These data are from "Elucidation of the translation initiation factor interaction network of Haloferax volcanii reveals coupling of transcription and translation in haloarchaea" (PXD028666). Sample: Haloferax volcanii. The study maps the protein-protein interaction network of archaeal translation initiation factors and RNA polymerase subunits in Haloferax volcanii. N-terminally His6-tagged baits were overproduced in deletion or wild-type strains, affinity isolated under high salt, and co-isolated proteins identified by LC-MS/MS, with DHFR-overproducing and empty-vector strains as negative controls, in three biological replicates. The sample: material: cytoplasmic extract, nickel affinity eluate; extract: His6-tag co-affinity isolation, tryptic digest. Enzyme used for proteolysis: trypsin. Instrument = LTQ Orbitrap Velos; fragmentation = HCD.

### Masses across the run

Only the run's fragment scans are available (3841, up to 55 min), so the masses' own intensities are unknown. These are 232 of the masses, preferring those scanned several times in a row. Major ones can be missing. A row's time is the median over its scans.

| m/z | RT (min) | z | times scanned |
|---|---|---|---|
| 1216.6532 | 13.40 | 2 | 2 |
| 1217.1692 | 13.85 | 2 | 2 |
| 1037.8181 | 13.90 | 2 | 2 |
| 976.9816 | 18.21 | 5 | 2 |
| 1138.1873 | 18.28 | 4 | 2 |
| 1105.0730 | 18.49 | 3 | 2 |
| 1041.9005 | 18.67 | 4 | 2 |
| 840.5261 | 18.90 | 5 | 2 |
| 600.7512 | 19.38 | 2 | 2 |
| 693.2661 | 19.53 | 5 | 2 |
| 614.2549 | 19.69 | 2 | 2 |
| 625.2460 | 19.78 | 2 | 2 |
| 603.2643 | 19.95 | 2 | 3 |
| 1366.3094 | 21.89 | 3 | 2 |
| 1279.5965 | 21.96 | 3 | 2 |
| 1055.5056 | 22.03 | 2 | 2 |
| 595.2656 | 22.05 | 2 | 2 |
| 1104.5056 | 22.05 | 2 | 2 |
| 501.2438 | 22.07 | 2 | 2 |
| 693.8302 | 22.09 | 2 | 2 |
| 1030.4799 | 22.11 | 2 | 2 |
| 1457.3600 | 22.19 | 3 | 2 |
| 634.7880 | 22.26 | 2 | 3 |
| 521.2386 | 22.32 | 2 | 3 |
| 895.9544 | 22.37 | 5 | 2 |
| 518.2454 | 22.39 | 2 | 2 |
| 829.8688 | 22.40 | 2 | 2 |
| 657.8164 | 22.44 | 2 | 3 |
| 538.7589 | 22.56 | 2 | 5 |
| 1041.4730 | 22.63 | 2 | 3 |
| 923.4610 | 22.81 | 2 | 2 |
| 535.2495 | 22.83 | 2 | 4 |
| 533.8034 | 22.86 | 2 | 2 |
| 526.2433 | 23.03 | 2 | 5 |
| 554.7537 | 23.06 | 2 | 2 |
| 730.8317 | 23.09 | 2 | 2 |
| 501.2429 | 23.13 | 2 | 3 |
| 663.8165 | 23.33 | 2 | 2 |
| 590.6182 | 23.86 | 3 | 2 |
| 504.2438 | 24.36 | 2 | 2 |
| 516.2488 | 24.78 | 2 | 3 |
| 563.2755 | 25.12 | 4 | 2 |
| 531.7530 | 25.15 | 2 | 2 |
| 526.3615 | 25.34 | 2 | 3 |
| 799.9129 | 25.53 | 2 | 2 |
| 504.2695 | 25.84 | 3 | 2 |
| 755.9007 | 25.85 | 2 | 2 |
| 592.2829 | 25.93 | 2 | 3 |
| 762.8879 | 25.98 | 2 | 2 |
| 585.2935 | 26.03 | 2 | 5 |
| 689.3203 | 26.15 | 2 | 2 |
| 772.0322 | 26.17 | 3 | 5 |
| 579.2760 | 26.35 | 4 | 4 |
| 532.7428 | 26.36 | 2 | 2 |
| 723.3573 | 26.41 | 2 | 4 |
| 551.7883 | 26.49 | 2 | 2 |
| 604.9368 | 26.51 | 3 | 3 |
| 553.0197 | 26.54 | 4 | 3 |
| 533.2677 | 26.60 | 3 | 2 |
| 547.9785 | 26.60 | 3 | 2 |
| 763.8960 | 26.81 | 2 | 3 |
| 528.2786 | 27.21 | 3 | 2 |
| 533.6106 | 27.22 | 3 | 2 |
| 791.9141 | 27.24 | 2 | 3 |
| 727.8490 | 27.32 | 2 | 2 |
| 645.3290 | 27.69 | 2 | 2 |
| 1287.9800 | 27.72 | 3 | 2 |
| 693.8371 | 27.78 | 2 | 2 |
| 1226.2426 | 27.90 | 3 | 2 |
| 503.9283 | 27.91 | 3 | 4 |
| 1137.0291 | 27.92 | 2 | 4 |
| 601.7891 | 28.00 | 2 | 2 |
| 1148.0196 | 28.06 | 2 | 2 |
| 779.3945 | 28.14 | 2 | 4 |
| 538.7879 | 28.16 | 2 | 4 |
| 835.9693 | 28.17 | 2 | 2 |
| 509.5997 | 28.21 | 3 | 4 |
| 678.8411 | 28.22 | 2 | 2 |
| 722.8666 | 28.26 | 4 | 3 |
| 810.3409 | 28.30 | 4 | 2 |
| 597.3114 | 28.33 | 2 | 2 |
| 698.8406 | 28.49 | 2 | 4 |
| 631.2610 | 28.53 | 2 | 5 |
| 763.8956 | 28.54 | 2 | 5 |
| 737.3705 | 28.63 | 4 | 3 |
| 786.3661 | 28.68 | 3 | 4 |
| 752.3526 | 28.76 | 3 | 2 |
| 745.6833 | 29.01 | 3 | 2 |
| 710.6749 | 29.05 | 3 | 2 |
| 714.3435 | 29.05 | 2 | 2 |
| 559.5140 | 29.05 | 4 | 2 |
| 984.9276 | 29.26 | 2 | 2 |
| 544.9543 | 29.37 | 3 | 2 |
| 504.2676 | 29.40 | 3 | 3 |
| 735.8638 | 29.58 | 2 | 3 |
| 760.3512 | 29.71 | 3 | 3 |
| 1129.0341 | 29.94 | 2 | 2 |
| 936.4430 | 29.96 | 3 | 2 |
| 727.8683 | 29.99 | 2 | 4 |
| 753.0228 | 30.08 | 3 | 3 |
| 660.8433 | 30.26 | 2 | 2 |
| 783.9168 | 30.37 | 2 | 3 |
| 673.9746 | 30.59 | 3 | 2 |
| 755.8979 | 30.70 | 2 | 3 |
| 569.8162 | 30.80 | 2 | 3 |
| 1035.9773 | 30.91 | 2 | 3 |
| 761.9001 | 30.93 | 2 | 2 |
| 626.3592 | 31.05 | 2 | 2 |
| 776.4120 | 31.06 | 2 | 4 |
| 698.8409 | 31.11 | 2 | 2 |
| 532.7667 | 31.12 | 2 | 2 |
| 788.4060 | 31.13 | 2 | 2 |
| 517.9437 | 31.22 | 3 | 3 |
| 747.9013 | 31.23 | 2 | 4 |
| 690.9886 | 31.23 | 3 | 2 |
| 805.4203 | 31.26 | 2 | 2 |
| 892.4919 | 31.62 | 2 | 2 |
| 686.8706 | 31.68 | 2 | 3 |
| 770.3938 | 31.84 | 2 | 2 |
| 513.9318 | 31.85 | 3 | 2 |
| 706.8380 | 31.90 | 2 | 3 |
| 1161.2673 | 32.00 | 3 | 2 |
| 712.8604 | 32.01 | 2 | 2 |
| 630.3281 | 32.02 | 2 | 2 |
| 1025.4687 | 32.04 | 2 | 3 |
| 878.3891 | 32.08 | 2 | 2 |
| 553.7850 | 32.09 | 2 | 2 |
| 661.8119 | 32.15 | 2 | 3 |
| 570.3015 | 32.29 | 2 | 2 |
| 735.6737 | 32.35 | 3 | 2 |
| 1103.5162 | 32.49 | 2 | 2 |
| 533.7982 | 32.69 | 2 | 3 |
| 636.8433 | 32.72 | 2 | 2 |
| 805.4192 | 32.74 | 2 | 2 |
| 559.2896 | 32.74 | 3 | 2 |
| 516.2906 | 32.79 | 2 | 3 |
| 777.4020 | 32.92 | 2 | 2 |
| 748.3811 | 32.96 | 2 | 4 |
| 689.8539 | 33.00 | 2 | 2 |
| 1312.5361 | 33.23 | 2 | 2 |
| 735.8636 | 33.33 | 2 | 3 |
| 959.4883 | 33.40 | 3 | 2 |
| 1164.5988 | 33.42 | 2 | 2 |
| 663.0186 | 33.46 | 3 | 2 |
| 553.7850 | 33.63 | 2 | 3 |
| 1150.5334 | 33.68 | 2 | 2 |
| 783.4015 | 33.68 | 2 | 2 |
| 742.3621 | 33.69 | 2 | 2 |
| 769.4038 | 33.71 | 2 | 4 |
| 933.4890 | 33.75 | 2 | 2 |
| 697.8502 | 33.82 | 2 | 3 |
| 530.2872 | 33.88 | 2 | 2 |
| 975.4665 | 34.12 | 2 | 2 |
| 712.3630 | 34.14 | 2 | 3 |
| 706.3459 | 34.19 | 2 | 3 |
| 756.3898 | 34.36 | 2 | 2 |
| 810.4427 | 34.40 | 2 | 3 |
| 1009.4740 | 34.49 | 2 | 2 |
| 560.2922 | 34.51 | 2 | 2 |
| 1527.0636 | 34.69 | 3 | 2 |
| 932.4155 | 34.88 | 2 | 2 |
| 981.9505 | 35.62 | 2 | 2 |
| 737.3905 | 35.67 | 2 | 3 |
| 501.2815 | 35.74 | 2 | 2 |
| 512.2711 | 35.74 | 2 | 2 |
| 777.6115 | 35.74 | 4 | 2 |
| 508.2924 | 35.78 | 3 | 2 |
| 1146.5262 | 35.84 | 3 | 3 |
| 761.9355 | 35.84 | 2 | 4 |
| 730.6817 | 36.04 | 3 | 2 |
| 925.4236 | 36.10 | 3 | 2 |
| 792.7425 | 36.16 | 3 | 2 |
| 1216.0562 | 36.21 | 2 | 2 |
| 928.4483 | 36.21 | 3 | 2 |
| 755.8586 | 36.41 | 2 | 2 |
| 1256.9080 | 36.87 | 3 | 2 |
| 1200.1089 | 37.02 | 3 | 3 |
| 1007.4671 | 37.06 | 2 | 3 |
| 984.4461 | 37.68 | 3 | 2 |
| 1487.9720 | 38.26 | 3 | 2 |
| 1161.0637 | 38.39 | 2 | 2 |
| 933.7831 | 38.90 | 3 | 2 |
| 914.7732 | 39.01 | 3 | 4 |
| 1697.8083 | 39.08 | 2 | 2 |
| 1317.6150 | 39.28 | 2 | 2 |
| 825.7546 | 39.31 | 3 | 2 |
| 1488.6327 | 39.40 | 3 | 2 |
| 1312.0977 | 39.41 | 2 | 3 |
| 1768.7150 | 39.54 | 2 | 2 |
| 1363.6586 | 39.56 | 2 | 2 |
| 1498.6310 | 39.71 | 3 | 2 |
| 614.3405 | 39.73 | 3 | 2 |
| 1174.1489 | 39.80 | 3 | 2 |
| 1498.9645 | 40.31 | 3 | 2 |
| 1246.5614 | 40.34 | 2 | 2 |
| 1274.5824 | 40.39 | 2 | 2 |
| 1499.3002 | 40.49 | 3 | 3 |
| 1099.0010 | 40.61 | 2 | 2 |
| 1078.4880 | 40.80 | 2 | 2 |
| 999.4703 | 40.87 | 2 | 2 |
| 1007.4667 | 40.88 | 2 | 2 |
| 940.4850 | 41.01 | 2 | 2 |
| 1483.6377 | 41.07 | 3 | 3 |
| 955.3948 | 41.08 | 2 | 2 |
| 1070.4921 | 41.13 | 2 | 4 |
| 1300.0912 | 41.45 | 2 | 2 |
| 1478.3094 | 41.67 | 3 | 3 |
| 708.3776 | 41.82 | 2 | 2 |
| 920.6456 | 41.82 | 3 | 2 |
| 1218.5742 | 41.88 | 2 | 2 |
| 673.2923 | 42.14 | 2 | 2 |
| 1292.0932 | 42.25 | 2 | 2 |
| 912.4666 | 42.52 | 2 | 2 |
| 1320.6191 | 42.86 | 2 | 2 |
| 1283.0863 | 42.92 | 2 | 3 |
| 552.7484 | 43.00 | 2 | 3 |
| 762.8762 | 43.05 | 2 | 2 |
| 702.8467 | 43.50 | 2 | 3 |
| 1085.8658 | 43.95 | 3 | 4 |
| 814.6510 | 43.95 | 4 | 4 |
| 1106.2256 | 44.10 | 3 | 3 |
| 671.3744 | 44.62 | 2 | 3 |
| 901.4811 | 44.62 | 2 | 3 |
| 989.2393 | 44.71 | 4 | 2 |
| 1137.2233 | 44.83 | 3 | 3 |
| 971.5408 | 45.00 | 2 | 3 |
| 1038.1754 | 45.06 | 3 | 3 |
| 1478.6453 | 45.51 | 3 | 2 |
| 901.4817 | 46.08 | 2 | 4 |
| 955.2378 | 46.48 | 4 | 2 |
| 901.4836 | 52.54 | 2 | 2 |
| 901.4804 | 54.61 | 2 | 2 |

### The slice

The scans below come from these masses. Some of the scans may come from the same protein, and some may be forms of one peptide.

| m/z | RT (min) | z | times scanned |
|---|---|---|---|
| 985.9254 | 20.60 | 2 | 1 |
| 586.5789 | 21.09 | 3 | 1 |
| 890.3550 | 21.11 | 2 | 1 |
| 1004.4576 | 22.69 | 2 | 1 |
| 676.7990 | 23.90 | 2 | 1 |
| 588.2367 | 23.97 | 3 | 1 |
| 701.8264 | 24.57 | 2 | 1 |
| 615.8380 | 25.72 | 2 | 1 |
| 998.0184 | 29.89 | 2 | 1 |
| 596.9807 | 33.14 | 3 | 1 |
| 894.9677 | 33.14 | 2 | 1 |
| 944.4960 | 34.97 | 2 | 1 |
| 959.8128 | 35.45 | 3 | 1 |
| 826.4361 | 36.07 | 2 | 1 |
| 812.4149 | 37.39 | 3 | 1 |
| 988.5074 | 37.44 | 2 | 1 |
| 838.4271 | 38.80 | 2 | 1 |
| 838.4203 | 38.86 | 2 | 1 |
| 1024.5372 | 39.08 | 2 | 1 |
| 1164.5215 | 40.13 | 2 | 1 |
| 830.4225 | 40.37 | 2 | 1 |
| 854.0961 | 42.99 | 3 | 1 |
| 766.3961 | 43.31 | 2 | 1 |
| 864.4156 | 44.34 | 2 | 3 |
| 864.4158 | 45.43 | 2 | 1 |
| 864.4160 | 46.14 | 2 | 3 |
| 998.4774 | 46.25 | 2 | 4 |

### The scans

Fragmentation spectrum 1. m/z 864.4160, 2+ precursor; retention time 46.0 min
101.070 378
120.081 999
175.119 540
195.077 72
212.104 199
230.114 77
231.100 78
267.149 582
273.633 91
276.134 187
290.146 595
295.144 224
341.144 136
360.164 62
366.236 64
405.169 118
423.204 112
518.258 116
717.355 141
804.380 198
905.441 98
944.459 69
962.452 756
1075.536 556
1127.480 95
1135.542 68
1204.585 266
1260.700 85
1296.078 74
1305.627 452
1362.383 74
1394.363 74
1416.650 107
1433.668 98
Fragment assignments: 175.119 is y1 | 290.146 is y2 | 405.169 is y3 | 518.258 is y4 | 717.355 is y6 | 804.380 is y7 | 905.441 is y8 | 962.452 is y9 | 1075.536 is y10 | 1204.585 is y11 | 1305.627 is y12 | 1433.668 is y13 | 295.144 is b2 | 423.204 is b3 | 944.459 is y9-H2O | 1416.650 is y13-NH3 | 267.149 is a2 | 212.104 is internal QT-H2O | 230.114 is internal QT | 276.134 is internal FQ | 101.070 is Imm-Q | 120.081 is Imm-F
Match: FFQTELGTSAQIDDR [99%]
Source protein: Translation initiation factor IF-2 subunit beta (JK351_09905, A0A8T5CMB7)

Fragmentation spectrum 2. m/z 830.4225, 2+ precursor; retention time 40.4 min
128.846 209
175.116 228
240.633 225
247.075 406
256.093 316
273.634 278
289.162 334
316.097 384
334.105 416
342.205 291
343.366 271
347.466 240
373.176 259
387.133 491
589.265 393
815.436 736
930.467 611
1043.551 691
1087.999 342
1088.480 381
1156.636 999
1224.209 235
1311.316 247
Fragment assignments: 175.116 is y1 | 289.162 is y2 | 589.265 is y5 | 815.436 is y7 | 930.467 is y8 | 1043.551 is y9 | 1156.636 is y10 | 247.075 is b2 | 334.105 is b3 | 316.097 is b3-H2O | 387.133 is b4-H2O | 342.205 is internal LLD
Match: MDSAVLLDLLGNENR [99%]
Source protein: Conditioned medium-induced protein 2 (cmi2, Q8X276)

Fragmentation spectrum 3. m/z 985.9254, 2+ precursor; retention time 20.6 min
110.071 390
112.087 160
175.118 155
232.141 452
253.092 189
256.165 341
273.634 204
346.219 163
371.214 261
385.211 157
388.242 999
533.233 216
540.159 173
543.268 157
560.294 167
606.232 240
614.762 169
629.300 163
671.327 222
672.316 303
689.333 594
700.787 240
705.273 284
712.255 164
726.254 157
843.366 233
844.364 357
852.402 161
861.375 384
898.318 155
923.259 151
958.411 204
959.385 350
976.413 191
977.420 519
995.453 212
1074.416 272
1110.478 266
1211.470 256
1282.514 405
Fragment assignments: 175.118 is y1 | 232.141 is y2 | 388.242 is y3 | 560.294 is y5 | 689.333 is y6 | 861.375 is y8 | 976.413 is y9 | 614.762 is y11(2+) | 700.787 is y13(2+) | 256.165 is b3 | 385.211 is b4 | 672.316 is b7 | 995.453 is b10 | 1110.478 is b11 | 1282.514 is b13 | 371.214 is y3-NH3 | 543.268 is y5-NH3 | 671.327 is y6-H2O | 843.366 is y8-H2O | 844.364 is y8-NH3 | 958.411 is y9-H2O | 959.385 is y9-NH3 | 1074.416 is y10-NH3 | 1211.470 is y11-NH3 | 606.232 is y11-NH3(2+) | 977.420 is parent-NH3(2+) | 253.092 is internal HD | 110.071 is Imm-H | 112.087 is Imm-R-NH3
Match: AALEGETAHDDGDEGDRGR [99%]
Source protein: GTP-binding protein (JK351_06720, A0A8T5CPA8)

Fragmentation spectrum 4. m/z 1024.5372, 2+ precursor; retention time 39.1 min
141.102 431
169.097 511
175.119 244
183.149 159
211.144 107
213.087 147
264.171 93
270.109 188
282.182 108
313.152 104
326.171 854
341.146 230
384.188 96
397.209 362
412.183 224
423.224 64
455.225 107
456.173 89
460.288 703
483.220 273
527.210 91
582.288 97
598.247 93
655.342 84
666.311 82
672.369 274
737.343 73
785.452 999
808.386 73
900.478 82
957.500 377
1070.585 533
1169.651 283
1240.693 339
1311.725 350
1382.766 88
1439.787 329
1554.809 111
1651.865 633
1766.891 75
Fragment assignments: 175.119 is y1 | 460.288 is y4 | 672.369 is y6 | 785.452 is y7 | 900.478 is y8 | 957.500 is y9 | 1070.585 is y10 | 1169.651 is y11 | 1240.693 is y12 | 1311.725 is y13 | 1382.766 is y14 | 1439.787 is y15 | 1554.809 is y16 | 1651.865 is y17 | 1766.891 is y18 | 169.097 is b2 | 282.182 is b3 | 397.209 is b4 | 666.311 is b7 | 737.343 is b8 | 808.386 is b9 | 655.342 is y6-NH3 | 264.171 is b3-H2O | 141.102 is a2 | 183.149 is internal PL-CO | 211.144 is internal PL | 213.087 is internal DP | 270.109 is internal PDG | 326.171 is internal PLD | 341.146 is internal PDGA | 412.183 is internal PDGAA | 423.224 is internal PLDP | 483.220 is internal PDGAAA
Match: APLDPDGAAAVLGDLPDSVVR [99%]
Source protein: GTP-binding protein (JK351_06720, A0A8T5CPA8)

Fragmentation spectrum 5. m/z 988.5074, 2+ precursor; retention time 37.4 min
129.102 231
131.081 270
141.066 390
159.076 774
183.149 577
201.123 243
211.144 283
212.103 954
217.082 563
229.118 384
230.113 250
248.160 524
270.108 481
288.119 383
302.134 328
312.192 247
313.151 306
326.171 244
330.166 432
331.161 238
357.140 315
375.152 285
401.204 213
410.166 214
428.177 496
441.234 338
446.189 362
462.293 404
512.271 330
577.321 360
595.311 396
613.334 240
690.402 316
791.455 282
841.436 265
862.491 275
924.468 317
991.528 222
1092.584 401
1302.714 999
Fragment assignments: 248.160 is y2 | 462.293 is y4 | 577.321 is y5 | 690.402 is y6 | 791.455 is y7 | 862.491 is y8 | 991.528 is y9 | 1092.584 is y10 | 1302.714 is y12 | 159.076 is b2 | 230.113 is b3 | 331.161 is b4 | 446.189 is b5 | 129.102 is y1-H2O | 141.066 is b2-H2O | 212.103 is b3-H2O | 313.151 is b4-H2O | 428.177 is b5-H2O | 131.081 is a2 | 183.149 is internal PI-CO | 201.123 is internal DL-CO | 211.144 is internal PI | 217.082 is internal TD | 229.118 is internal DL | 270.108 is internal ATD-H2O | 288.119 is internal ATD | 302.134 is internal TEA | 312.192 is internal PIT | 326.171 is internal LDP | 330.166 is internal TDL | 375.152 is internal SATD | 401.204 is internal ATDL | 441.234 is internal PITE | 512.271 is internal PITEA
Match: ASATDLDPITEATLDTITK [99%]
Source protein: Tat pathway signal protein (JK351_19405, A0A8T5C978)

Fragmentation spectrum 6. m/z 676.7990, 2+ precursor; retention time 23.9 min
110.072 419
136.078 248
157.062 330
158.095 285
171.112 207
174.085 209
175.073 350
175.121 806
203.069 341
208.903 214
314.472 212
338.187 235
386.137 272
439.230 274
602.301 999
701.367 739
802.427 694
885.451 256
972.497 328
Fragment assignments: 175.121 is y1 | 338.187 is y2 | 439.230 is y3 | 602.301 is y4 | 701.367 is y5 | 802.427 is y6 | 203.069 is b2 | 158.095 is y1-NH3 | 885.451 is y7-CH4SO | 386.137 is b4-H2O | 175.073 is a2 | 136.078 is Imm-Y
Match: SDNSM[+15.9949]TVYTYR [90%]
Source protein: Helix-turn-helix domain-containing protein (JK351_18535, A0A8T5C8S0)

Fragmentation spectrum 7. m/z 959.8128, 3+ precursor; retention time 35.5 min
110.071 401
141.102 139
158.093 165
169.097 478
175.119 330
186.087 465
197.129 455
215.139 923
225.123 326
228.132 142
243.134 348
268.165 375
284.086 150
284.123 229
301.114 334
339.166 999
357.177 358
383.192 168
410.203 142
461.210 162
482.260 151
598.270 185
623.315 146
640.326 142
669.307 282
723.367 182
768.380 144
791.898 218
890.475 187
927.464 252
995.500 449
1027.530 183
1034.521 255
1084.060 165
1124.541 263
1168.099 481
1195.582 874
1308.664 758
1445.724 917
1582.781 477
Fragment assignments: 175.119 is y1 | 461.210 is y4 | 598.270 is y5 | 669.307 is y6 | 768.380 is y7 | 995.500 is y10 | 1124.541 is y11 | 1195.582 is y12 | 1308.664 is y13 | 1445.724 is y14 | 723.367 is y14(2+) | 1582.781 is y15 | 791.898 is y15(2+) | 927.464 is y18(2+) | 1034.521 is y20(2+) | 1084.060 is y21(2+) | 1168.099 is y23(2+) | 243.134 is b2 | 357.177 is b3 | 158.093 is y1-NH3 | 225.123 is b2-H2O | 339.166 is b3-H2O | 410.203 is b4-H2O | 215.139 is a2 | 141.102 is internal PA-CO | 169.097 is internal PA | 186.087 is internal NA | 228.132 is internal LN | 268.165 is internal PAV | 284.123 is internal ADP | 301.114 is internal NAD | 383.192 is internal DPAV | 482.260 is internal PAVVD | 110.071 is Imm-H
Match: ELNADPAVVDSALHHLAEGGLVAHNGDR [99%]
Source protein: Conditioned medium-induced protein 2 (cmi2, Q8X276)

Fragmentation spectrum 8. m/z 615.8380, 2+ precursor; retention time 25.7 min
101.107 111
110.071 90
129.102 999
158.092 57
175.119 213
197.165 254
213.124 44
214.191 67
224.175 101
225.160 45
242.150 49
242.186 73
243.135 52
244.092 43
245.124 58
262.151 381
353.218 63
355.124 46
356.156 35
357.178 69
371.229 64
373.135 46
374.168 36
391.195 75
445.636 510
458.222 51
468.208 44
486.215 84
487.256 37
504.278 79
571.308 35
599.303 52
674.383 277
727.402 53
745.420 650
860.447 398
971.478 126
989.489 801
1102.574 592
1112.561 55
Fragment assignments: 175.119 is y1 | 262.151 is y2 | 391.195 is y3 | 504.278 is y4 | 674.383 is y6 | 745.420 is y7 | 860.447 is y8 | 989.489 is y9 | 1102.574 is y10 | 242.186 is b2 | 371.229 is b3 | 727.402 is b7 | 158.092 is y1-NH3 | 245.124 is y2-NH3 | 374.168 is y3-NH3 | 487.256 is y4-NH3 | 971.478 is y9-H2O | 224.175 is b2-H2O | 225.160 is b2-NH3 | 353.218 is b3-H2O | 101.107 is a1 | 214.191 is a2 | 242.150 is internal AGL | 243.135 is internal LE | 244.092 is internal DAG | 357.178 is internal DAGL | 373.135 is internal EDAG
Match: KLEDAGLIESR [99%]
Source protein: Conditioned medium-induced protein 2 (cmi2, Q8X276)

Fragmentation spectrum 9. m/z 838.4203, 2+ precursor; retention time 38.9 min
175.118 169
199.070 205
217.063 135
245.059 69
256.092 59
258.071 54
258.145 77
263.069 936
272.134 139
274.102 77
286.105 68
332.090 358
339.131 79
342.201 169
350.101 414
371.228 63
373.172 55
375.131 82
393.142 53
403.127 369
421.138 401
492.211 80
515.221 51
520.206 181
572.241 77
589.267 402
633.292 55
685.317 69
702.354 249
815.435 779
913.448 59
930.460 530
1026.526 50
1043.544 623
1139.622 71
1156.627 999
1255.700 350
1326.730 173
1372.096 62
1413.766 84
Compared with scan 2, this peptide measures about 16.00 Da heavier. Shared peaks include scan 2's y1, y5, y7, y8, y9 and y10. Shifted by that mass: that scan's b2 to 263.069, b3 to 350.101.
Fragment assignments: 175.118 is y1 | 589.267 is y5 | 702.354 is y6 | 815.435 is y7 | 930.460 is y8 | 1043.544 is y9 | 1156.627 is y10 | 1255.700 is y11 | 1326.730 is y12 | 1413.766 is y13 | 263.069 is b2 | 350.101 is b3 | 421.138 is b4 | 520.206 is b5 | 633.292 is b6 | 272.134 is y2-NH3 | 515.221 is y4-NH3 | 572.241 is y5-NH3 | 1026.526 is y9-NH3 | 199.070 is b2-CH4SO | 245.059 is b2-H2O | 286.105 is b3-CH4SO | 332.090 is b3-H2O | 403.127 is b4-H2O | 393.142 is a4 | 492.211 is a5 | 256.092 is internal DSA-H2O | 258.145 is internal SAV | 274.102 is internal DSA | 342.201 is internal LLD | 371.228 is internal SAVL | 373.172 is internal DSAV
Match: M[+15.9949]DSAVLLDLLGNENR [99%]
Source protein: Conditioned medium-induced protein 2 (cmi2, Q8X276)

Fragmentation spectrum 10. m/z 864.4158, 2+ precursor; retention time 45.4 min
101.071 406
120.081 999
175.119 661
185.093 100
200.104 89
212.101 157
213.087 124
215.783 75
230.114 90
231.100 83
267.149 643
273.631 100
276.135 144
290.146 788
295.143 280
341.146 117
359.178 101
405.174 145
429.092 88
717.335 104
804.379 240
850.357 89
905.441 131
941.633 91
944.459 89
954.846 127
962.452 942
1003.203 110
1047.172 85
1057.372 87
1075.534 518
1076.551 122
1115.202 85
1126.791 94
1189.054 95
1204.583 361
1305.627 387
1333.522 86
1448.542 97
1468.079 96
The same precursor as scan 1. Shared peaks include scan 1's y2, y3, y7, y8, y9, y10, y11 and y12.
Fragment assignments: 175.119 is y1 | 290.146 is y2 | 405.174 is y3 | 804.379 is y7 | 905.441 is y8 | 962.452 is y9 | 1075.534 is y10 | 1204.583 is y11 | 1305.627 is y12 | 717.335 is y13(2+) | 295.143 is b2 | 944.459 is y9-H2O | 267.149 is a2 | 200.104 is internal AQ | 212.101 is internal QT-H2O | 230.114 is internal QT | 276.135 is internal FQ | 101.071 is Imm-Q | 120.081 is Imm-F
Match: FFQTELGTSAQIDDR [99%]
Source protein: Translation initiation factor IF-2 subunit beta (JK351_09905, A0A8T5CMB7)

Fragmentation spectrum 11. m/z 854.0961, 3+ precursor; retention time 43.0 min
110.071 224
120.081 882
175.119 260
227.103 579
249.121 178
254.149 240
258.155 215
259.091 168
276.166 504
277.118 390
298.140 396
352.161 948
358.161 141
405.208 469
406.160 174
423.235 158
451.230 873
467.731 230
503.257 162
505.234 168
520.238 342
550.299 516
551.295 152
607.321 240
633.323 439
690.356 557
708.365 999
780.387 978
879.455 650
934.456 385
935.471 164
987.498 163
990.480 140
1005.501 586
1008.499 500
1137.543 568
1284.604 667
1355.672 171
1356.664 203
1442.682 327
Fragment assignments: 175.119 is y1 | 276.166 is y2 | 405.208 is y3 | 520.238 is y4 | 633.323 is y5 | 780.387 is y6 | 879.455 is y7 | 1008.499 is y8 | 1137.543 is y9 | 1284.604 is y10 | 1442.682 is y12 | 352.161 is b3 | 451.230 is b4 | 550.299 is b5 | 607.321 is b6 | 708.365 is b7 | 934.456 is b9 | 467.731 is b9(2+) | 1005.501 is b10 | 503.257 is b10(2+) | 258.155 is y2-H2O | 990.480 is y8-H2O | 690.356 is b7-H2O | 987.498 is b10-H2O | 423.235 is a4 | 227.103 is internal PE | 249.121 is internal FE-CO | 259.091 is internal EE | 277.118 is internal FE | 298.140 is internal PEA | 358.161 is internal EEV | 406.160 is internal FEE | 110.071 is Imm-H | 120.081 is Imm-F
Match: VDHVVGTPEALSAFEEVFLDETR [90%]
Source protein: Helix-turn-helix domain-containing protein (JK351_18535, A0A8T5C8S0)

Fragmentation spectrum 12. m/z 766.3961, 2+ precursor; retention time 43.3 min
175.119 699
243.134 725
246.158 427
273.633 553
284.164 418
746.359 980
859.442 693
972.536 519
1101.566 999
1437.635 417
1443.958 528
Fragment assignments: 175.119 is y1 | 246.158 is y2 | 746.359 is y6 | 859.442 is y7 | 972.536 is y8 | 1101.566 is y9 | 284.164 is b3-H2O | 243.134 is internal LE
Match: TSLEELIEELEAR [99%]
Source protein: TrmB family transcriptional regulator (JK351_04595, A0A8T5C107)

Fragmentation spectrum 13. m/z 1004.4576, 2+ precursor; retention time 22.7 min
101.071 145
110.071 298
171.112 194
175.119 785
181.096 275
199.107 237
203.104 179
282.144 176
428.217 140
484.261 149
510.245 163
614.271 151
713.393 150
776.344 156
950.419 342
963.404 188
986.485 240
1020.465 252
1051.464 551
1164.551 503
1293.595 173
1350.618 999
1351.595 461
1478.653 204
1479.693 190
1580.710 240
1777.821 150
Fragment assignments: 175.119 is y1 | 950.419 is y9 | 1051.464 is y10 | 1164.551 is y11 | 1293.595 is y12 | 1350.618 is y13 | 1777.821 is y17 | 203.104 is a2 | 171.112 is internal PT-CO | 181.096 is internal PT-H2O | 199.107 is internal PT | 428.217 is internal PTTQ | 101.071 is Imm-Q
Match: TEPTTQGEITSSGAEQSER [99%]
Source protein: Tat pathway signal protein (JK351_19405, A0A8T5C978)

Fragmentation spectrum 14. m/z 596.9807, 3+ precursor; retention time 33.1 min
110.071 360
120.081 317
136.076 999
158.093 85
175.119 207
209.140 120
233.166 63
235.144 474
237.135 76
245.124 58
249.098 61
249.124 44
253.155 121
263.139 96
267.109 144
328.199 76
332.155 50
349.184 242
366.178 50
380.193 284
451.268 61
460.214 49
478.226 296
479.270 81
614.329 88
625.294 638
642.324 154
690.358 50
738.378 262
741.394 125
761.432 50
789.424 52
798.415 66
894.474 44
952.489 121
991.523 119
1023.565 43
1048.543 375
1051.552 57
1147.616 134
Fragment assignments: 175.119 is y1 | 349.184 is y3 | 478.226 is y4 | 625.294 is y5 | 738.378 is y6 | 894.474 is y8 | 991.523 is y9 | 1048.543 is y10 | 1147.616 is y11 | 263.139 is b2 | 642.324 is b5 | 741.394 is b6 | 798.415 is b7 | 952.489 is b9 | 1051.552 is b10 | 158.093 is y1-NH3 | 332.155 is y3-NH3 | 460.214 is y4-H2O | 235.144 is a2 | 614.329 is a5 | 1023.565 is a10 | 209.140 is internal HV-CO | 237.135 is internal HV | 249.098 is internal EH-H2O | 267.109 is internal EH | 366.178 is internal EHV | 380.193 is internal LEH | 110.071 is Imm-H | 120.081 is Imm-F | 136.076 is Imm-Y
Match: YVLEHVGPGVIFESSR [99%]
Source protein: Helix-turn-helix domain-containing protein (JK351_18535, A0A8T5C8S0)

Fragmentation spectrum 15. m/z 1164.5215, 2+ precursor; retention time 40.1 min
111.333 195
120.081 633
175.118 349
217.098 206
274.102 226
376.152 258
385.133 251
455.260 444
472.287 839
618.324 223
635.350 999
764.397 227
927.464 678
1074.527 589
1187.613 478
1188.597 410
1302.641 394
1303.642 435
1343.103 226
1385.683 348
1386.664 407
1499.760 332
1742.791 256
Fragment assignments: 175.118 is y1 | 472.287 is y4 | 635.350 is y5 | 764.397 is y6 | 927.464 is y7 | 1074.527 is y8 | 1187.613 is y9 | 1302.641 is y10 | 455.260 is y4-NH3 | 618.324 is y5-NH3 | 1385.683 is y11-CH4SO | 217.098 is b2-H2O | 274.102 is internal SEG | 376.152 is internal LM[+15.9949]D | 120.081 is Imm-F | 1303.642 is y10+i
Match: FSEGTDELM[+15.9949]DLFYEYPSLR [90%]
Source protein: Helix-turn-helix domain-containing protein (JK351_18535, A0A8T5C8S0)

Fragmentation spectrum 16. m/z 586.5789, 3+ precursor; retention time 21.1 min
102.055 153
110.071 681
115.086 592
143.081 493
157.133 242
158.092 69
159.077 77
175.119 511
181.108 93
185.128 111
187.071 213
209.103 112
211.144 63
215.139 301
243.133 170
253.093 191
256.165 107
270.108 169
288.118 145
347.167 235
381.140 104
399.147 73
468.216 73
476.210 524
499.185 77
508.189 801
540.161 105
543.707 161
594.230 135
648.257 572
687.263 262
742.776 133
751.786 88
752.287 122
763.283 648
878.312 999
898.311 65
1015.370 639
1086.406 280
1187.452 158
Compared with scan 3, this peptide measures about 213.12 Da lighter. The peaks in common include that scan's b3 and y1. Shifted by that mass, divided by the ion's charge: scan 3's y5 to 347.167 (y3 here), y6 to 476.210 (y4 here), y8 to 648.257 (y6 here), y9 to 763.283 (y7 here), y11(2+) to 508.189 (y9(2+) here).
Fragment assignments: 175.119 is y1 | 347.167 is y3 | 476.210 is y4 | 648.257 is y6 | 763.283 is y7 | 878.312 is y8 | 1015.370 is y9 | 508.189 is y9(2+) | 1086.406 is y10 | 543.707 is y10(2+) | 1187.452 is y11 | 594.230 is y11(2+) | 687.263 is y13(2+) | 751.786 is y14(2+) | 143.081 is b2 | 256.165 is b3 | 158.092 is y1-NH3 | 499.185 is y9-H2O(2+) | 742.776 is y14-H2O(2+) | 115.086 is a2 | 157.133 is internal AL-CO | 159.077 is internal EG-CO | 181.108 is internal AH-CO | 185.128 is internal AL | 187.071 is internal EG | 209.103 is internal AH | 215.139 is internal LE-CO | 243.133 is internal LE | 253.093 is internal HD | 270.108 is internal GET-H2O | 288.118 is internal GET | 102.055 is Imm-E | 110.071 is Imm-H | 752.287 is y14(2+)+i
Match: AALEGETAHDDGDEGDR [99%]
Source protein: GTP-binding protein (JK351_06720, A0A8T5CPA8)

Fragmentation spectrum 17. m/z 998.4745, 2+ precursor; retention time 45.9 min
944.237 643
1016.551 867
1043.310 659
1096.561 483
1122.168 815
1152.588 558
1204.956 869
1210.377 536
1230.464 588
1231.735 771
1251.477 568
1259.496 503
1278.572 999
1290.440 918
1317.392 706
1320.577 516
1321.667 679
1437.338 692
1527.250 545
Fragment assignments: none made
Match: no reliable match

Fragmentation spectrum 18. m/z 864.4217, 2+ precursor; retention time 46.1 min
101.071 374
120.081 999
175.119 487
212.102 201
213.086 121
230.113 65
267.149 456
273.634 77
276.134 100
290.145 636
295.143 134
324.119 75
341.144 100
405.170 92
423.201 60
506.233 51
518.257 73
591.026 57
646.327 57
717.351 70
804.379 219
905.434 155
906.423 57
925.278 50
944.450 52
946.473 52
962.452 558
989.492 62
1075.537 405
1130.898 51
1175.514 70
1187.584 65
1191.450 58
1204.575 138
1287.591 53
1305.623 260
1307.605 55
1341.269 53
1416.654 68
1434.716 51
The same precursor as scan 1 and at about the same time. Recurring here: scan 1's y4, y6, y7, y8, y9, y10, y11 and y12.
Fragment assignments: 175.119 is y1 | 290.145 is y2 | 405.170 is y3 | 518.257 is y4 | 717.351 is y6 | 804.379 is y7 | 905.434 is y8 | 962.452 is y9 | 1075.537 is y10 | 1204.575 is y11 | 1305.623 is y12 | 295.143 is b2 | 423.201 is b3 | 944.450 is y9-H2O | 1416.654 is y13-NH3 | 506.233 is b4-H2O | 906.423 is b8-H2O | 267.149 is a2 | 212.102 is internal QT-H2O | 230.113 is internal QT | 276.134 is internal FQ | 101.071 is Imm-Q | 120.081 is Imm-F
Match: FFQTELGTSAQIDDR [90%]
Source protein: Translation initiation factor IF-2 subunit beta (JK351_09905, A0A8T5CMB7)

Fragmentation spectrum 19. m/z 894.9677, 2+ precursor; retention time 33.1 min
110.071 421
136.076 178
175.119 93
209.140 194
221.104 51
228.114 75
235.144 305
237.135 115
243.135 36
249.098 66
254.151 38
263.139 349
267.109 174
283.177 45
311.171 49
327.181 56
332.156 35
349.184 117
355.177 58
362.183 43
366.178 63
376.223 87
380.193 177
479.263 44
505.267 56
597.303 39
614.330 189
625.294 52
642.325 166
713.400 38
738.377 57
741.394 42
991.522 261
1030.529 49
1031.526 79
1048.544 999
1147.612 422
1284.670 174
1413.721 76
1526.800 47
The same neutral mass as scan 14, in a different charge state and at about the same time. Shared peaks include that scan's b6, y1, y3, y5, y6, y9, y10 and y11.
Fragment assignments: 175.119 is y1 | 349.184 is y3 | 625.294 is y5 | 738.377 is y6 | 991.522 is y9 | 1048.544 is y10 | 1147.612 is y11 | 1284.670 is y12 | 1413.721 is y13 | 1526.800 is y14 | 263.139 is b2 | 376.223 is b3 | 505.267 is b4 | 642.325 is b5 | 741.394 is b6 | 332.156 is y3-NH3 | 1030.529 is y10-H2O | 1031.526 is y10-NH3 | 235.144 is a2 | 614.330 is a5 | 713.400 is a6 | 209.140 is internal HV-CO | 237.135 is internal HV | 243.135 is internal LE | 249.098 is internal EH-H2O | 254.151 is internal VGP | 267.109 is internal EH | 311.171 is internal VGPG | 362.183 is internal LEH-H2O | 366.178 is internal EHV | 380.193 is internal LEH | 479.263 is internal VLEH | 110.071 is Imm-H | 136.076 is Imm-Y
Match: YVLEHVGPGVIFESSR [99%]
Source protein: Helix-turn-helix domain-containing protein (JK351_18535, A0A8T5C8S0)

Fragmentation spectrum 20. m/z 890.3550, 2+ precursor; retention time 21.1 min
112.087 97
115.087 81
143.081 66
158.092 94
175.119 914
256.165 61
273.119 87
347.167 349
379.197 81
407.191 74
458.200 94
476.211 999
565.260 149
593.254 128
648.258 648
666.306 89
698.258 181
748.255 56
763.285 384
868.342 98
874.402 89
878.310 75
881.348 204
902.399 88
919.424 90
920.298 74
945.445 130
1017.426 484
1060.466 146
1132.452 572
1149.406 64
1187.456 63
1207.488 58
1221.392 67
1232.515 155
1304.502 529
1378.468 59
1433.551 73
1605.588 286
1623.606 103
Relative to scan 16, this peptide measures about 21.98 Da heavier. Shared peaks include that scan's b3, y1, y3, y4, y6, y7, y8 and y11.
Fragment assignments: 175.119 is y1 | 347.167 is y3 | 476.211 is y4 | 648.258 is y6 | 763.285 is y7 | 878.310 is y8 | 1187.456 is y11 | 143.081 is b2 | 256.165 is b3 | 407.191 is b4 | 593.254 is b6 | 902.399 is b9 | 1017.426 is b10 | 1132.452 is b11 | 1304.502 is b13 | 1433.551 is b14 | 1605.588 is b16 | 158.092 is y1-NH3 | 273.119 is y2-NH3 | 458.200 is y4-H2O | 115.087 is a2 | 379.197 is a4 | 565.260 is a6 | 874.402 is a9 | 881.348 is parent-H2O(2+) | 112.087 is Imm-R-NH3
Match: AALEGETAHDDGDEGDR with a sodium ion in place of a proton (+21.982 Da); the site is not settled [90%]
Source protein: GTP-binding protein (JK351_06720, A0A8T5CPA8)

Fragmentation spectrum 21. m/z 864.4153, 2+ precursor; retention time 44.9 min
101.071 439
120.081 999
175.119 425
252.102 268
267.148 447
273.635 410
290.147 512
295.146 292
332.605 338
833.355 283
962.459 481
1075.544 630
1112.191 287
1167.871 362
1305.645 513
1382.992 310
The same precursor as scan 10. Shared peaks include scan 10's b2, y1, y2, y9, y10 and y12.
Fragment assignments: 175.119 is y1 | 290.147 is y2 | 962.459 is y9 | 1075.544 is y10 | 1305.645 is y12 | 295.146 is b2 | 267.148 is a2 | 101.071 is Imm-Q | 120.081 is Imm-F
Match: FFQTELGTSAQIDDR [90%]
Source protein: Translation initiation factor IF-2 subunit beta (JK351_09905, A0A8T5CMB7)

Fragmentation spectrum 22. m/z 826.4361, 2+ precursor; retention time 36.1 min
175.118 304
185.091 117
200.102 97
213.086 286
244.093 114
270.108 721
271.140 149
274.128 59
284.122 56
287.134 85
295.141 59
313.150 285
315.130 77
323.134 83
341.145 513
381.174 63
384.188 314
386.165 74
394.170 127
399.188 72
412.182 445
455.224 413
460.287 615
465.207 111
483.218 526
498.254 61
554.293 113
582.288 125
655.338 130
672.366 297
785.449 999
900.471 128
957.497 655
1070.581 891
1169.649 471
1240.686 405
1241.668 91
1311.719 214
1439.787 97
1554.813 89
Compared with scan 4, the neutral mass is about 396.20 Da lighter. Shared peaks include that scan's y8, y9, y10, y11, y12, y13, y15 and y16. Shifted by that mass: scan 4's b7 to 270.108 (b3 here), b8 to 341.145 (b4 here), b9 to 412.182 (b5 here).
Fragment assignments: 175.118 is y1 | 460.287 is y4 | 672.366 is y6 | 785.449 is y7 | 900.471 is y8 | 957.497 is y9 | 1070.581 is y10 | 1169.649 is y11 | 1240.686 is y12 | 1311.719 is y13 | 1439.787 is y15 | 1554.813 is y16 | 213.086 is b2 | 270.108 is b3 | 341.145 is b4 | 412.182 is b5 | 483.218 is b6 | 582.288 is b7 | 655.338 is y6-NH3 | 323.134 is b4-H2O | 394.170 is b5-H2O | 465.207 is b6-H2O | 185.091 is a2 | 313.150 is a4 | 384.188 is a5 | 455.224 is a6 | 554.293 is a7 | 200.102 is internal GAA | 244.093 is internal DGA | 271.140 is internal GAAA | 315.130 is internal DGAA | 399.188 is internal PDSV | 498.254 is internal PDSVV
Match: PDGAAAVLGDLPDSVVR [99%]
Source protein: GTP-binding protein (JK351_06720, A0A8T5CPA8)

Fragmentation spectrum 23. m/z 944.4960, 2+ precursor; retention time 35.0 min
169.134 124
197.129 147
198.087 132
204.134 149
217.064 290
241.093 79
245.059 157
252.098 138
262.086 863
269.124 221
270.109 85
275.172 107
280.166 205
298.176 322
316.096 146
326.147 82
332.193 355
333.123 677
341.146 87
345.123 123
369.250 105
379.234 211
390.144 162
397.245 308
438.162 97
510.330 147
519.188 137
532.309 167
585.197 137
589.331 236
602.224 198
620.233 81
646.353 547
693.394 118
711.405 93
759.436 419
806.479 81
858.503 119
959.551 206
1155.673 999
Fragment assignments: 204.134 is y2 | 275.172 is y3 | 332.193 is y4 | 532.309 is y6 | 589.331 is y7 | 646.353 is y8 | 759.436 is y9 | 858.503 is y10 | 959.551 is y11 | 1155.673 is y13 | 262.086 is b2 | 333.123 is b3 | 390.144 is b4 | 519.188 is b5 | 620.233 is b6 | 198.087 is b2-CH4SO | 245.059 is b2-NH3 | 269.124 is b3-CH4SO | 316.096 is b3-NH3 | 326.147 is b4-CH4SO | 602.224 is b6-H2O | 169.134 is internal PV-CO | 197.129 is internal PV | 280.166 is internal PVT-H2O | 298.176 is internal PVT | 397.245 is internal PVTV | 510.330 is internal PVTVL
Match: M[+15.9949]NAGETIPVTVLGGSLGAGK [99%]
Source protein: GTP-binding protein (JK351_06720, A0A8T5CPA8)

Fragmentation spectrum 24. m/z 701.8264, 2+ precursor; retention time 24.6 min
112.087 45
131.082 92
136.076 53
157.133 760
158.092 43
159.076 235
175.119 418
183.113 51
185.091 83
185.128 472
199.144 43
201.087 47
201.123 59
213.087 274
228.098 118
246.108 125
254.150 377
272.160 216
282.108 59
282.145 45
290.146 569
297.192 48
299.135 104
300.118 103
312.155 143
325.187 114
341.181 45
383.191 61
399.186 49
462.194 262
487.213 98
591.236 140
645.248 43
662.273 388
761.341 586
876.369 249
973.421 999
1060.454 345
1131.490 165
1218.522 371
Fragment assignments: 175.119 is y1 | 290.146 is y2 | 462.194 is y4 | 591.236 is y5 | 662.273 is y6 | 761.341 is y7 | 876.369 is y8 | 973.421 is y9 | 487.213 is y9(2+) | 1060.454 is y10 | 1131.490 is y11 | 1218.522 is y12 | 185.128 is b2 | 272.160 is b3 | 158.092 is y1-NH3 | 645.248 is y6-NH3 | 254.150 is b3-H2O | 325.187 is b4-H2O | 157.133 is a2 | 131.082 is internal SA-CO | 159.076 is internal SA | 183.113 is internal LS-H2O | 185.091 is internal SP | 201.087 is internal AE | 201.123 is internal LS | 213.087 is internal PD | 228.098 is internal SAS-H2O | 246.108 is internal SAS | 282.108 is internal SPD-H2O | 300.118 is internal SPD | 312.155 is internal PDV | 383.191 is internal PDVA | 399.186 is internal SPDV | 112.087 is Imm-R-NH3
Match: ALSASPDVAEGDDR [99%]
Source protein: Translation initiation factor IF-2 subunit beta (JK351_09905, A0A8T5CMB7)

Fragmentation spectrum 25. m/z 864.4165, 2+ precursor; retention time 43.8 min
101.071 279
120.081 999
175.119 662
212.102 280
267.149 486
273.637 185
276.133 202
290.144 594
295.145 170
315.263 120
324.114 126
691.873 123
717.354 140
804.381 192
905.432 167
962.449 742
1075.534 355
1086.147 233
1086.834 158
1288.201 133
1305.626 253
Same precursor as scan 1, but 2 min earlier. The peaks in common include scan 1's y1, y2, y6, y7, y8, y9, y10 and y12.
Fragment assignments: 175.119 is y1 | 290.144 is y2 | 717.354 is y6 | 804.381 is y7 | 905.432 is y8 | 962.449 is y9 | 1075.534 is y10 | 1305.626 is y12 | 295.145 is b2 | 267.149 is a2 | 276.133 is internal FQ | 101.071 is Imm-Q | 120.081 is Imm-F
Match: FFQTELGTSAQIDDR [99%]
Source protein: Translation initiation factor IF-2 subunit beta (JK351_09905, A0A8T5CMB7)

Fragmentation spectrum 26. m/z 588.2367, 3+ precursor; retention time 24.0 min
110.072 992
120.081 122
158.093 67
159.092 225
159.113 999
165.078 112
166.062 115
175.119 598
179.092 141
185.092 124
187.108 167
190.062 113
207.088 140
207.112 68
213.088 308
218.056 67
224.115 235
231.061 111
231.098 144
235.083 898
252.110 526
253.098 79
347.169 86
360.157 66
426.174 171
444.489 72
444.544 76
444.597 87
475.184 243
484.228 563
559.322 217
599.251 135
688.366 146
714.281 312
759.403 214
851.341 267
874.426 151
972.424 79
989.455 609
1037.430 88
Fragment assignments: 175.119 is y1 | 347.169 is y3 | 484.228 is y4 | 599.251 is y5 | 714.281 is y6 | 851.341 is y7 | 426.174 is y7(2+) | 1037.430 is y8 | 252.110 is b2 | 158.093 is y1-NH3 | 235.083 is b2-NH3 | 224.115 is a2 | 185.092 is internal PD-CO | 213.088 is internal PD | 231.061 is internal DD | 360.157 is internal PDF | 475.184 is internal PDFD | 110.072 is Imm-H | 120.081 is Imm-F | 159.092 is Imm-W
Match: NHPDFDWHDDHGDR [99%]
Source protein: GTP-binding protein (JK351_06720, A0A8T5CPA8)

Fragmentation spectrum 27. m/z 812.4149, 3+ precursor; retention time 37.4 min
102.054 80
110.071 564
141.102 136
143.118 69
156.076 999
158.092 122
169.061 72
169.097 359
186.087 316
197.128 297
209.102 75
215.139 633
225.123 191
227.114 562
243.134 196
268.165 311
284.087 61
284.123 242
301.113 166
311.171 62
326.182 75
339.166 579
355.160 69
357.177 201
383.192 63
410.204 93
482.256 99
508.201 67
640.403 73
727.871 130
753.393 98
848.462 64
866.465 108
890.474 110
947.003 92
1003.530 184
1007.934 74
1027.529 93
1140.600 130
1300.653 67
Compared with scan 7, the neutral mass is about 442.19 Da lighter. Shared peaks include that scan's b2 and b3. Shifted by that mass: scan 7's y5 to 156.076 (y1 here), y6 to 227.114 (y2 here), y7 to 326.182 (y3 here), y12 to 753.393 (y8 here), y13 to 866.465 (y9 here).
Fragment assignments: 156.076 is y1 | 227.114 is y2 | 326.182 is y3 | 753.393 is y8 | 866.465 is y9 | 1003.530 is y10 | 1140.600 is y11 | 947.003 is y19(2+) | 243.134 is b2 | 357.177 is b3 | 209.102 is y2-H2O | 848.462 is y9-H2O | 225.123 is b2-H2O | 339.166 is b3-H2O | 410.204 is b4-H2O | 102.054 is a1 | 215.139 is a2 | 141.102 is internal PA-CO | 158.092 is internal NA-CO | 169.097 is internal PA | 186.087 is internal NA | 268.165 is internal PAV | 284.123 is internal ADP | 301.113 is internal NAD | 355.160 is internal ADPA | 383.192 is internal DPAV | 110.071 is Imm-H
Match: ELNADPAVVDSALHHLAEGGLVAH [90%]
Source protein: Conditioned medium-induced protein 2 (cmi2, Q8X276)

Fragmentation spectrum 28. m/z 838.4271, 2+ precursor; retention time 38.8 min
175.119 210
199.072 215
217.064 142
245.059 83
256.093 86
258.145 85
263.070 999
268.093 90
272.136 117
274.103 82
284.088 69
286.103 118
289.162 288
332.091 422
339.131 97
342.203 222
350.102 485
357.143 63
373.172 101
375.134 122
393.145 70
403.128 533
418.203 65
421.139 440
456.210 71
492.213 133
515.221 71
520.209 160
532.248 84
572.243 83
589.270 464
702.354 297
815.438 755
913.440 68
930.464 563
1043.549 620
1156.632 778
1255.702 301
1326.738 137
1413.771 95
Same precursor as scan 9 and at about the same time. Recurring here: scan 9's y6, y7, y8, y9, y10, y11, y12 and y13.
Fragment assignments: 175.119 is y1 | 289.162 is y2 | 418.203 is y3 | 532.248 is y4 | 589.270 is y5 | 702.354 is y6 | 815.438 is y7 | 930.464 is y8 | 1043.549 is y9 | 1156.632 is y10 | 1255.702 is y11 | 1326.738 is y12 | 1413.771 is y13 | 263.070 is b2 | 350.102 is b3 | 421.139 is b4 | 520.209 is b5 | 272.136 is y2-NH3 | 515.221 is y4-NH3 | 572.243 is y5-NH3 | 913.440 is y8-NH3 | 199.072 is b2-CH4SO | 245.059 is b2-H2O | 286.103 is b3-CH4SO | 332.091 is b3-H2O | 357.143 is b4-CH4SO | 403.128 is b4-H2O | 456.210 is b5-CH4SO | 393.145 is a4 | 492.213 is a5 | 256.093 is internal DSA-H2O | 258.145 is internal SAV | 274.103 is internal DSA | 342.203 is internal LLD | 373.172 is internal DSAV
Match: M[+15.9949]DSAVLLDLLGNENR [90%]
Source protein: Conditioned medium-induced protein 2 (cmi2, Q8X276)

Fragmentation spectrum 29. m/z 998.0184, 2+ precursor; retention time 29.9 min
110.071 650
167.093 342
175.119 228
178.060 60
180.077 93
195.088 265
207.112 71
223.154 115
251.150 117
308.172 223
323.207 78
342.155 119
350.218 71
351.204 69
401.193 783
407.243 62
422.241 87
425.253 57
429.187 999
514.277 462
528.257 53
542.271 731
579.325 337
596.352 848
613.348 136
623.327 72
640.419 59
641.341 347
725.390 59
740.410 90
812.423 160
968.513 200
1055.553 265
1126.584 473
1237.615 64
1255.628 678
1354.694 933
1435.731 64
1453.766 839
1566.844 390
Fragment assignments: 175.119 is y1 | 596.352 is y6 | 725.390 is y7 | 812.423 is y8 | 968.513 is y10 | 1055.553 is y11 | 1126.584 is y12 | 1255.628 is y13 | 1354.694 is y14 | 1453.766 is y15 | 1566.844 is y16 | 429.187 is b4 | 542.271 is b5 | 641.341 is b6 | 740.410 is b7 | 425.253 is y4-NH3 | 579.325 is y6-NH3 | 1237.615 is y13-H2O | 623.327 is b6-H2O | 207.112 is a2 | 401.193 is a4 | 514.277 is a5 | 613.348 is a6 | 167.093 is internal GH-CO | 195.088 is internal GH | 223.154 is internal HL-CO | 251.150 is internal HL | 308.172 is internal GHL | 342.155 is internal FGH | 350.218 is internal HLV | 351.204 is internal PGPV | 422.241 is internal PGPVA | 110.071 is Imm-H
Match: SFGHLVVEASGVSEPGPVAR [99%]
Source protein: GTP-binding protein (JK351_06720, A0A8T5CPA8)

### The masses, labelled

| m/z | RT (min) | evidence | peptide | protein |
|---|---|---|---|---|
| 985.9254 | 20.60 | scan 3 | AALEGETAHDDGDEGDRGR | GTP-binding protein (A0A8T5CPA8) |
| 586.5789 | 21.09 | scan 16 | AALEGETAHDDGDEGDR | GTP-binding protein (A0A8T5CPA8) |
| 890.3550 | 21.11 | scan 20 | AALEGETAHDDGDEGDR plus a sodium ion in place of a proton (+21.982 Da), site not determined | GTP-binding protein (A0A8T5CPA8) |
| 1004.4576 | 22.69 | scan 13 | TEPTTQGEITSSGAEQSER | Tat pathway signal protein (A0A8T5C978) |
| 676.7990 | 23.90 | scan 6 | SDNSM[+15.9949]TVYTYR | Helix-turn-helix domain-containing protein (A0A8T5C8S0) |
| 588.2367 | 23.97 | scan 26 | NHPDFDWHDDHGDR | GTP-binding protein (A0A8T5CPA8) |
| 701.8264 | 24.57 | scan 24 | ALSASPDVAEGDDR | Translation initiation factor IF-2 subunit beta (A0A8T5CMB7) |
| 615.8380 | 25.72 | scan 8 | KLEDAGLIESR | cmi2 |
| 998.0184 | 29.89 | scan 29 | SFGHLVVEASGVSEPGPVAR | GTP-binding protein (A0A8T5CPA8) |
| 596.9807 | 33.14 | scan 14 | YVLEHVGPGVIFESSR | Helix-turn-helix domain-containing protein (A0A8T5C8S0) |
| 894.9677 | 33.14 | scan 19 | YVLEHVGPGVIFESSR | Helix-turn-helix domain-containing protein (A0A8T5C8S0) |
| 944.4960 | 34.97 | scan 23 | M[+15.9949]NAGETIPVTVLGGSLGAGK | GTP-binding protein (A0A8T5CPA8) |
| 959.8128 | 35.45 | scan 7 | ELNADPAVVDSALHHLAEGGLVAHNGDR | cmi2 |
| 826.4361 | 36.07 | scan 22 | PDGAAAVLGDLPDSVVR | GTP-binding protein (A0A8T5CPA8) |
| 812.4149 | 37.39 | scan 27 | ELNADPAVVDSALHHLAEGGLVAH | cmi2 |
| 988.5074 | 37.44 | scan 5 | ASATDLDPITEATLDTITK | Tat pathway signal protein (A0A8T5C978) |
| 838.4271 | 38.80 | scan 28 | M[+15.9949]DSAVLLDLLGNENR | cmi2 |
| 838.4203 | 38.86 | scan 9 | M[+15.9949]DSAVLLDLLGNENR | cmi2 |
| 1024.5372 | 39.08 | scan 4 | APLDPDGAAAVLGDLPDSVVR | GTP-binding protein (A0A8T5CPA8) |
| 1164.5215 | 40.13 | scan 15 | FSEGTDELM[+15.9949]DLFYEYPSLR | Helix-turn-helix domain-containing protein (A0A8T5C8S0) |
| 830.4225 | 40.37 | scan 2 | MDSAVLLDLLGNENR | cmi2 |
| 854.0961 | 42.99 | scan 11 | VDHVVGTPEALSAFEEVFLDETR | Helix-turn-helix domain-containing protein (A0A8T5C8S0) |
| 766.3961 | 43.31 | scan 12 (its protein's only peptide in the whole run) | TSLEELIEELEAR | TrmB family transcriptional regulator (A0A8T5C107) (rests on one peptide) |
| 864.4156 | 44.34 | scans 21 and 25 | FFQTELGTSAQIDDR | Translation initiation factor IF-2 subunit beta (A0A8T5CMB7) |
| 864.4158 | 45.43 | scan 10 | FFQTELGTSAQIDDR | Translation initiation factor IF-2 subunit beta (A0A8T5CMB7) |
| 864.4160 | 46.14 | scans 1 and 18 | FFQTELGTSAQIDDR | Translation initiation factor IF-2 subunit beta (A0A8T5CMB7) |
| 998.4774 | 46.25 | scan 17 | unknown | - |

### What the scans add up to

- Scans 1, 10, 18, 21, 24 and 25: 2 peptides of Translation initiation factor IF-2 subunit beta (JK351_09905, A0A8T5CMB7). These scans cover residues 10-23 and 60-74 of its 135 residues.
- Scans 2, 7, 8, 9, 27 and 28: 4 peptides of Conditioned medium-induced protein 2 (cmi2, Q8X276). These scans cover residues 1-15, 49-59 and 186-213 of its 217 residues.
- Scans 3, 4, 16, 20, 22, 23, 26 and 29: 7 peptides of GTP-binding protein (JK351_06720, A0A8T5CPA8). These scans cover residues 1-20, 93-112, 232-250, 294-314 and 361-374 of its 441 residues.
- Scans 5 and 13: 2 peptides of Tat pathway signal protein (JK351_19405, A0A8T5C978). These scans cover residues 140-158 and 193-211 of its 344 residues.
- Scans 6, 11, 14, 15 and 19: 4 peptides of Helix-turn-helix domain-containing protein (JK351_18535, A0A8T5C8S0). These scans cover residues 10-28, 44-66, 88-98 and 110-125 of its 239 residues.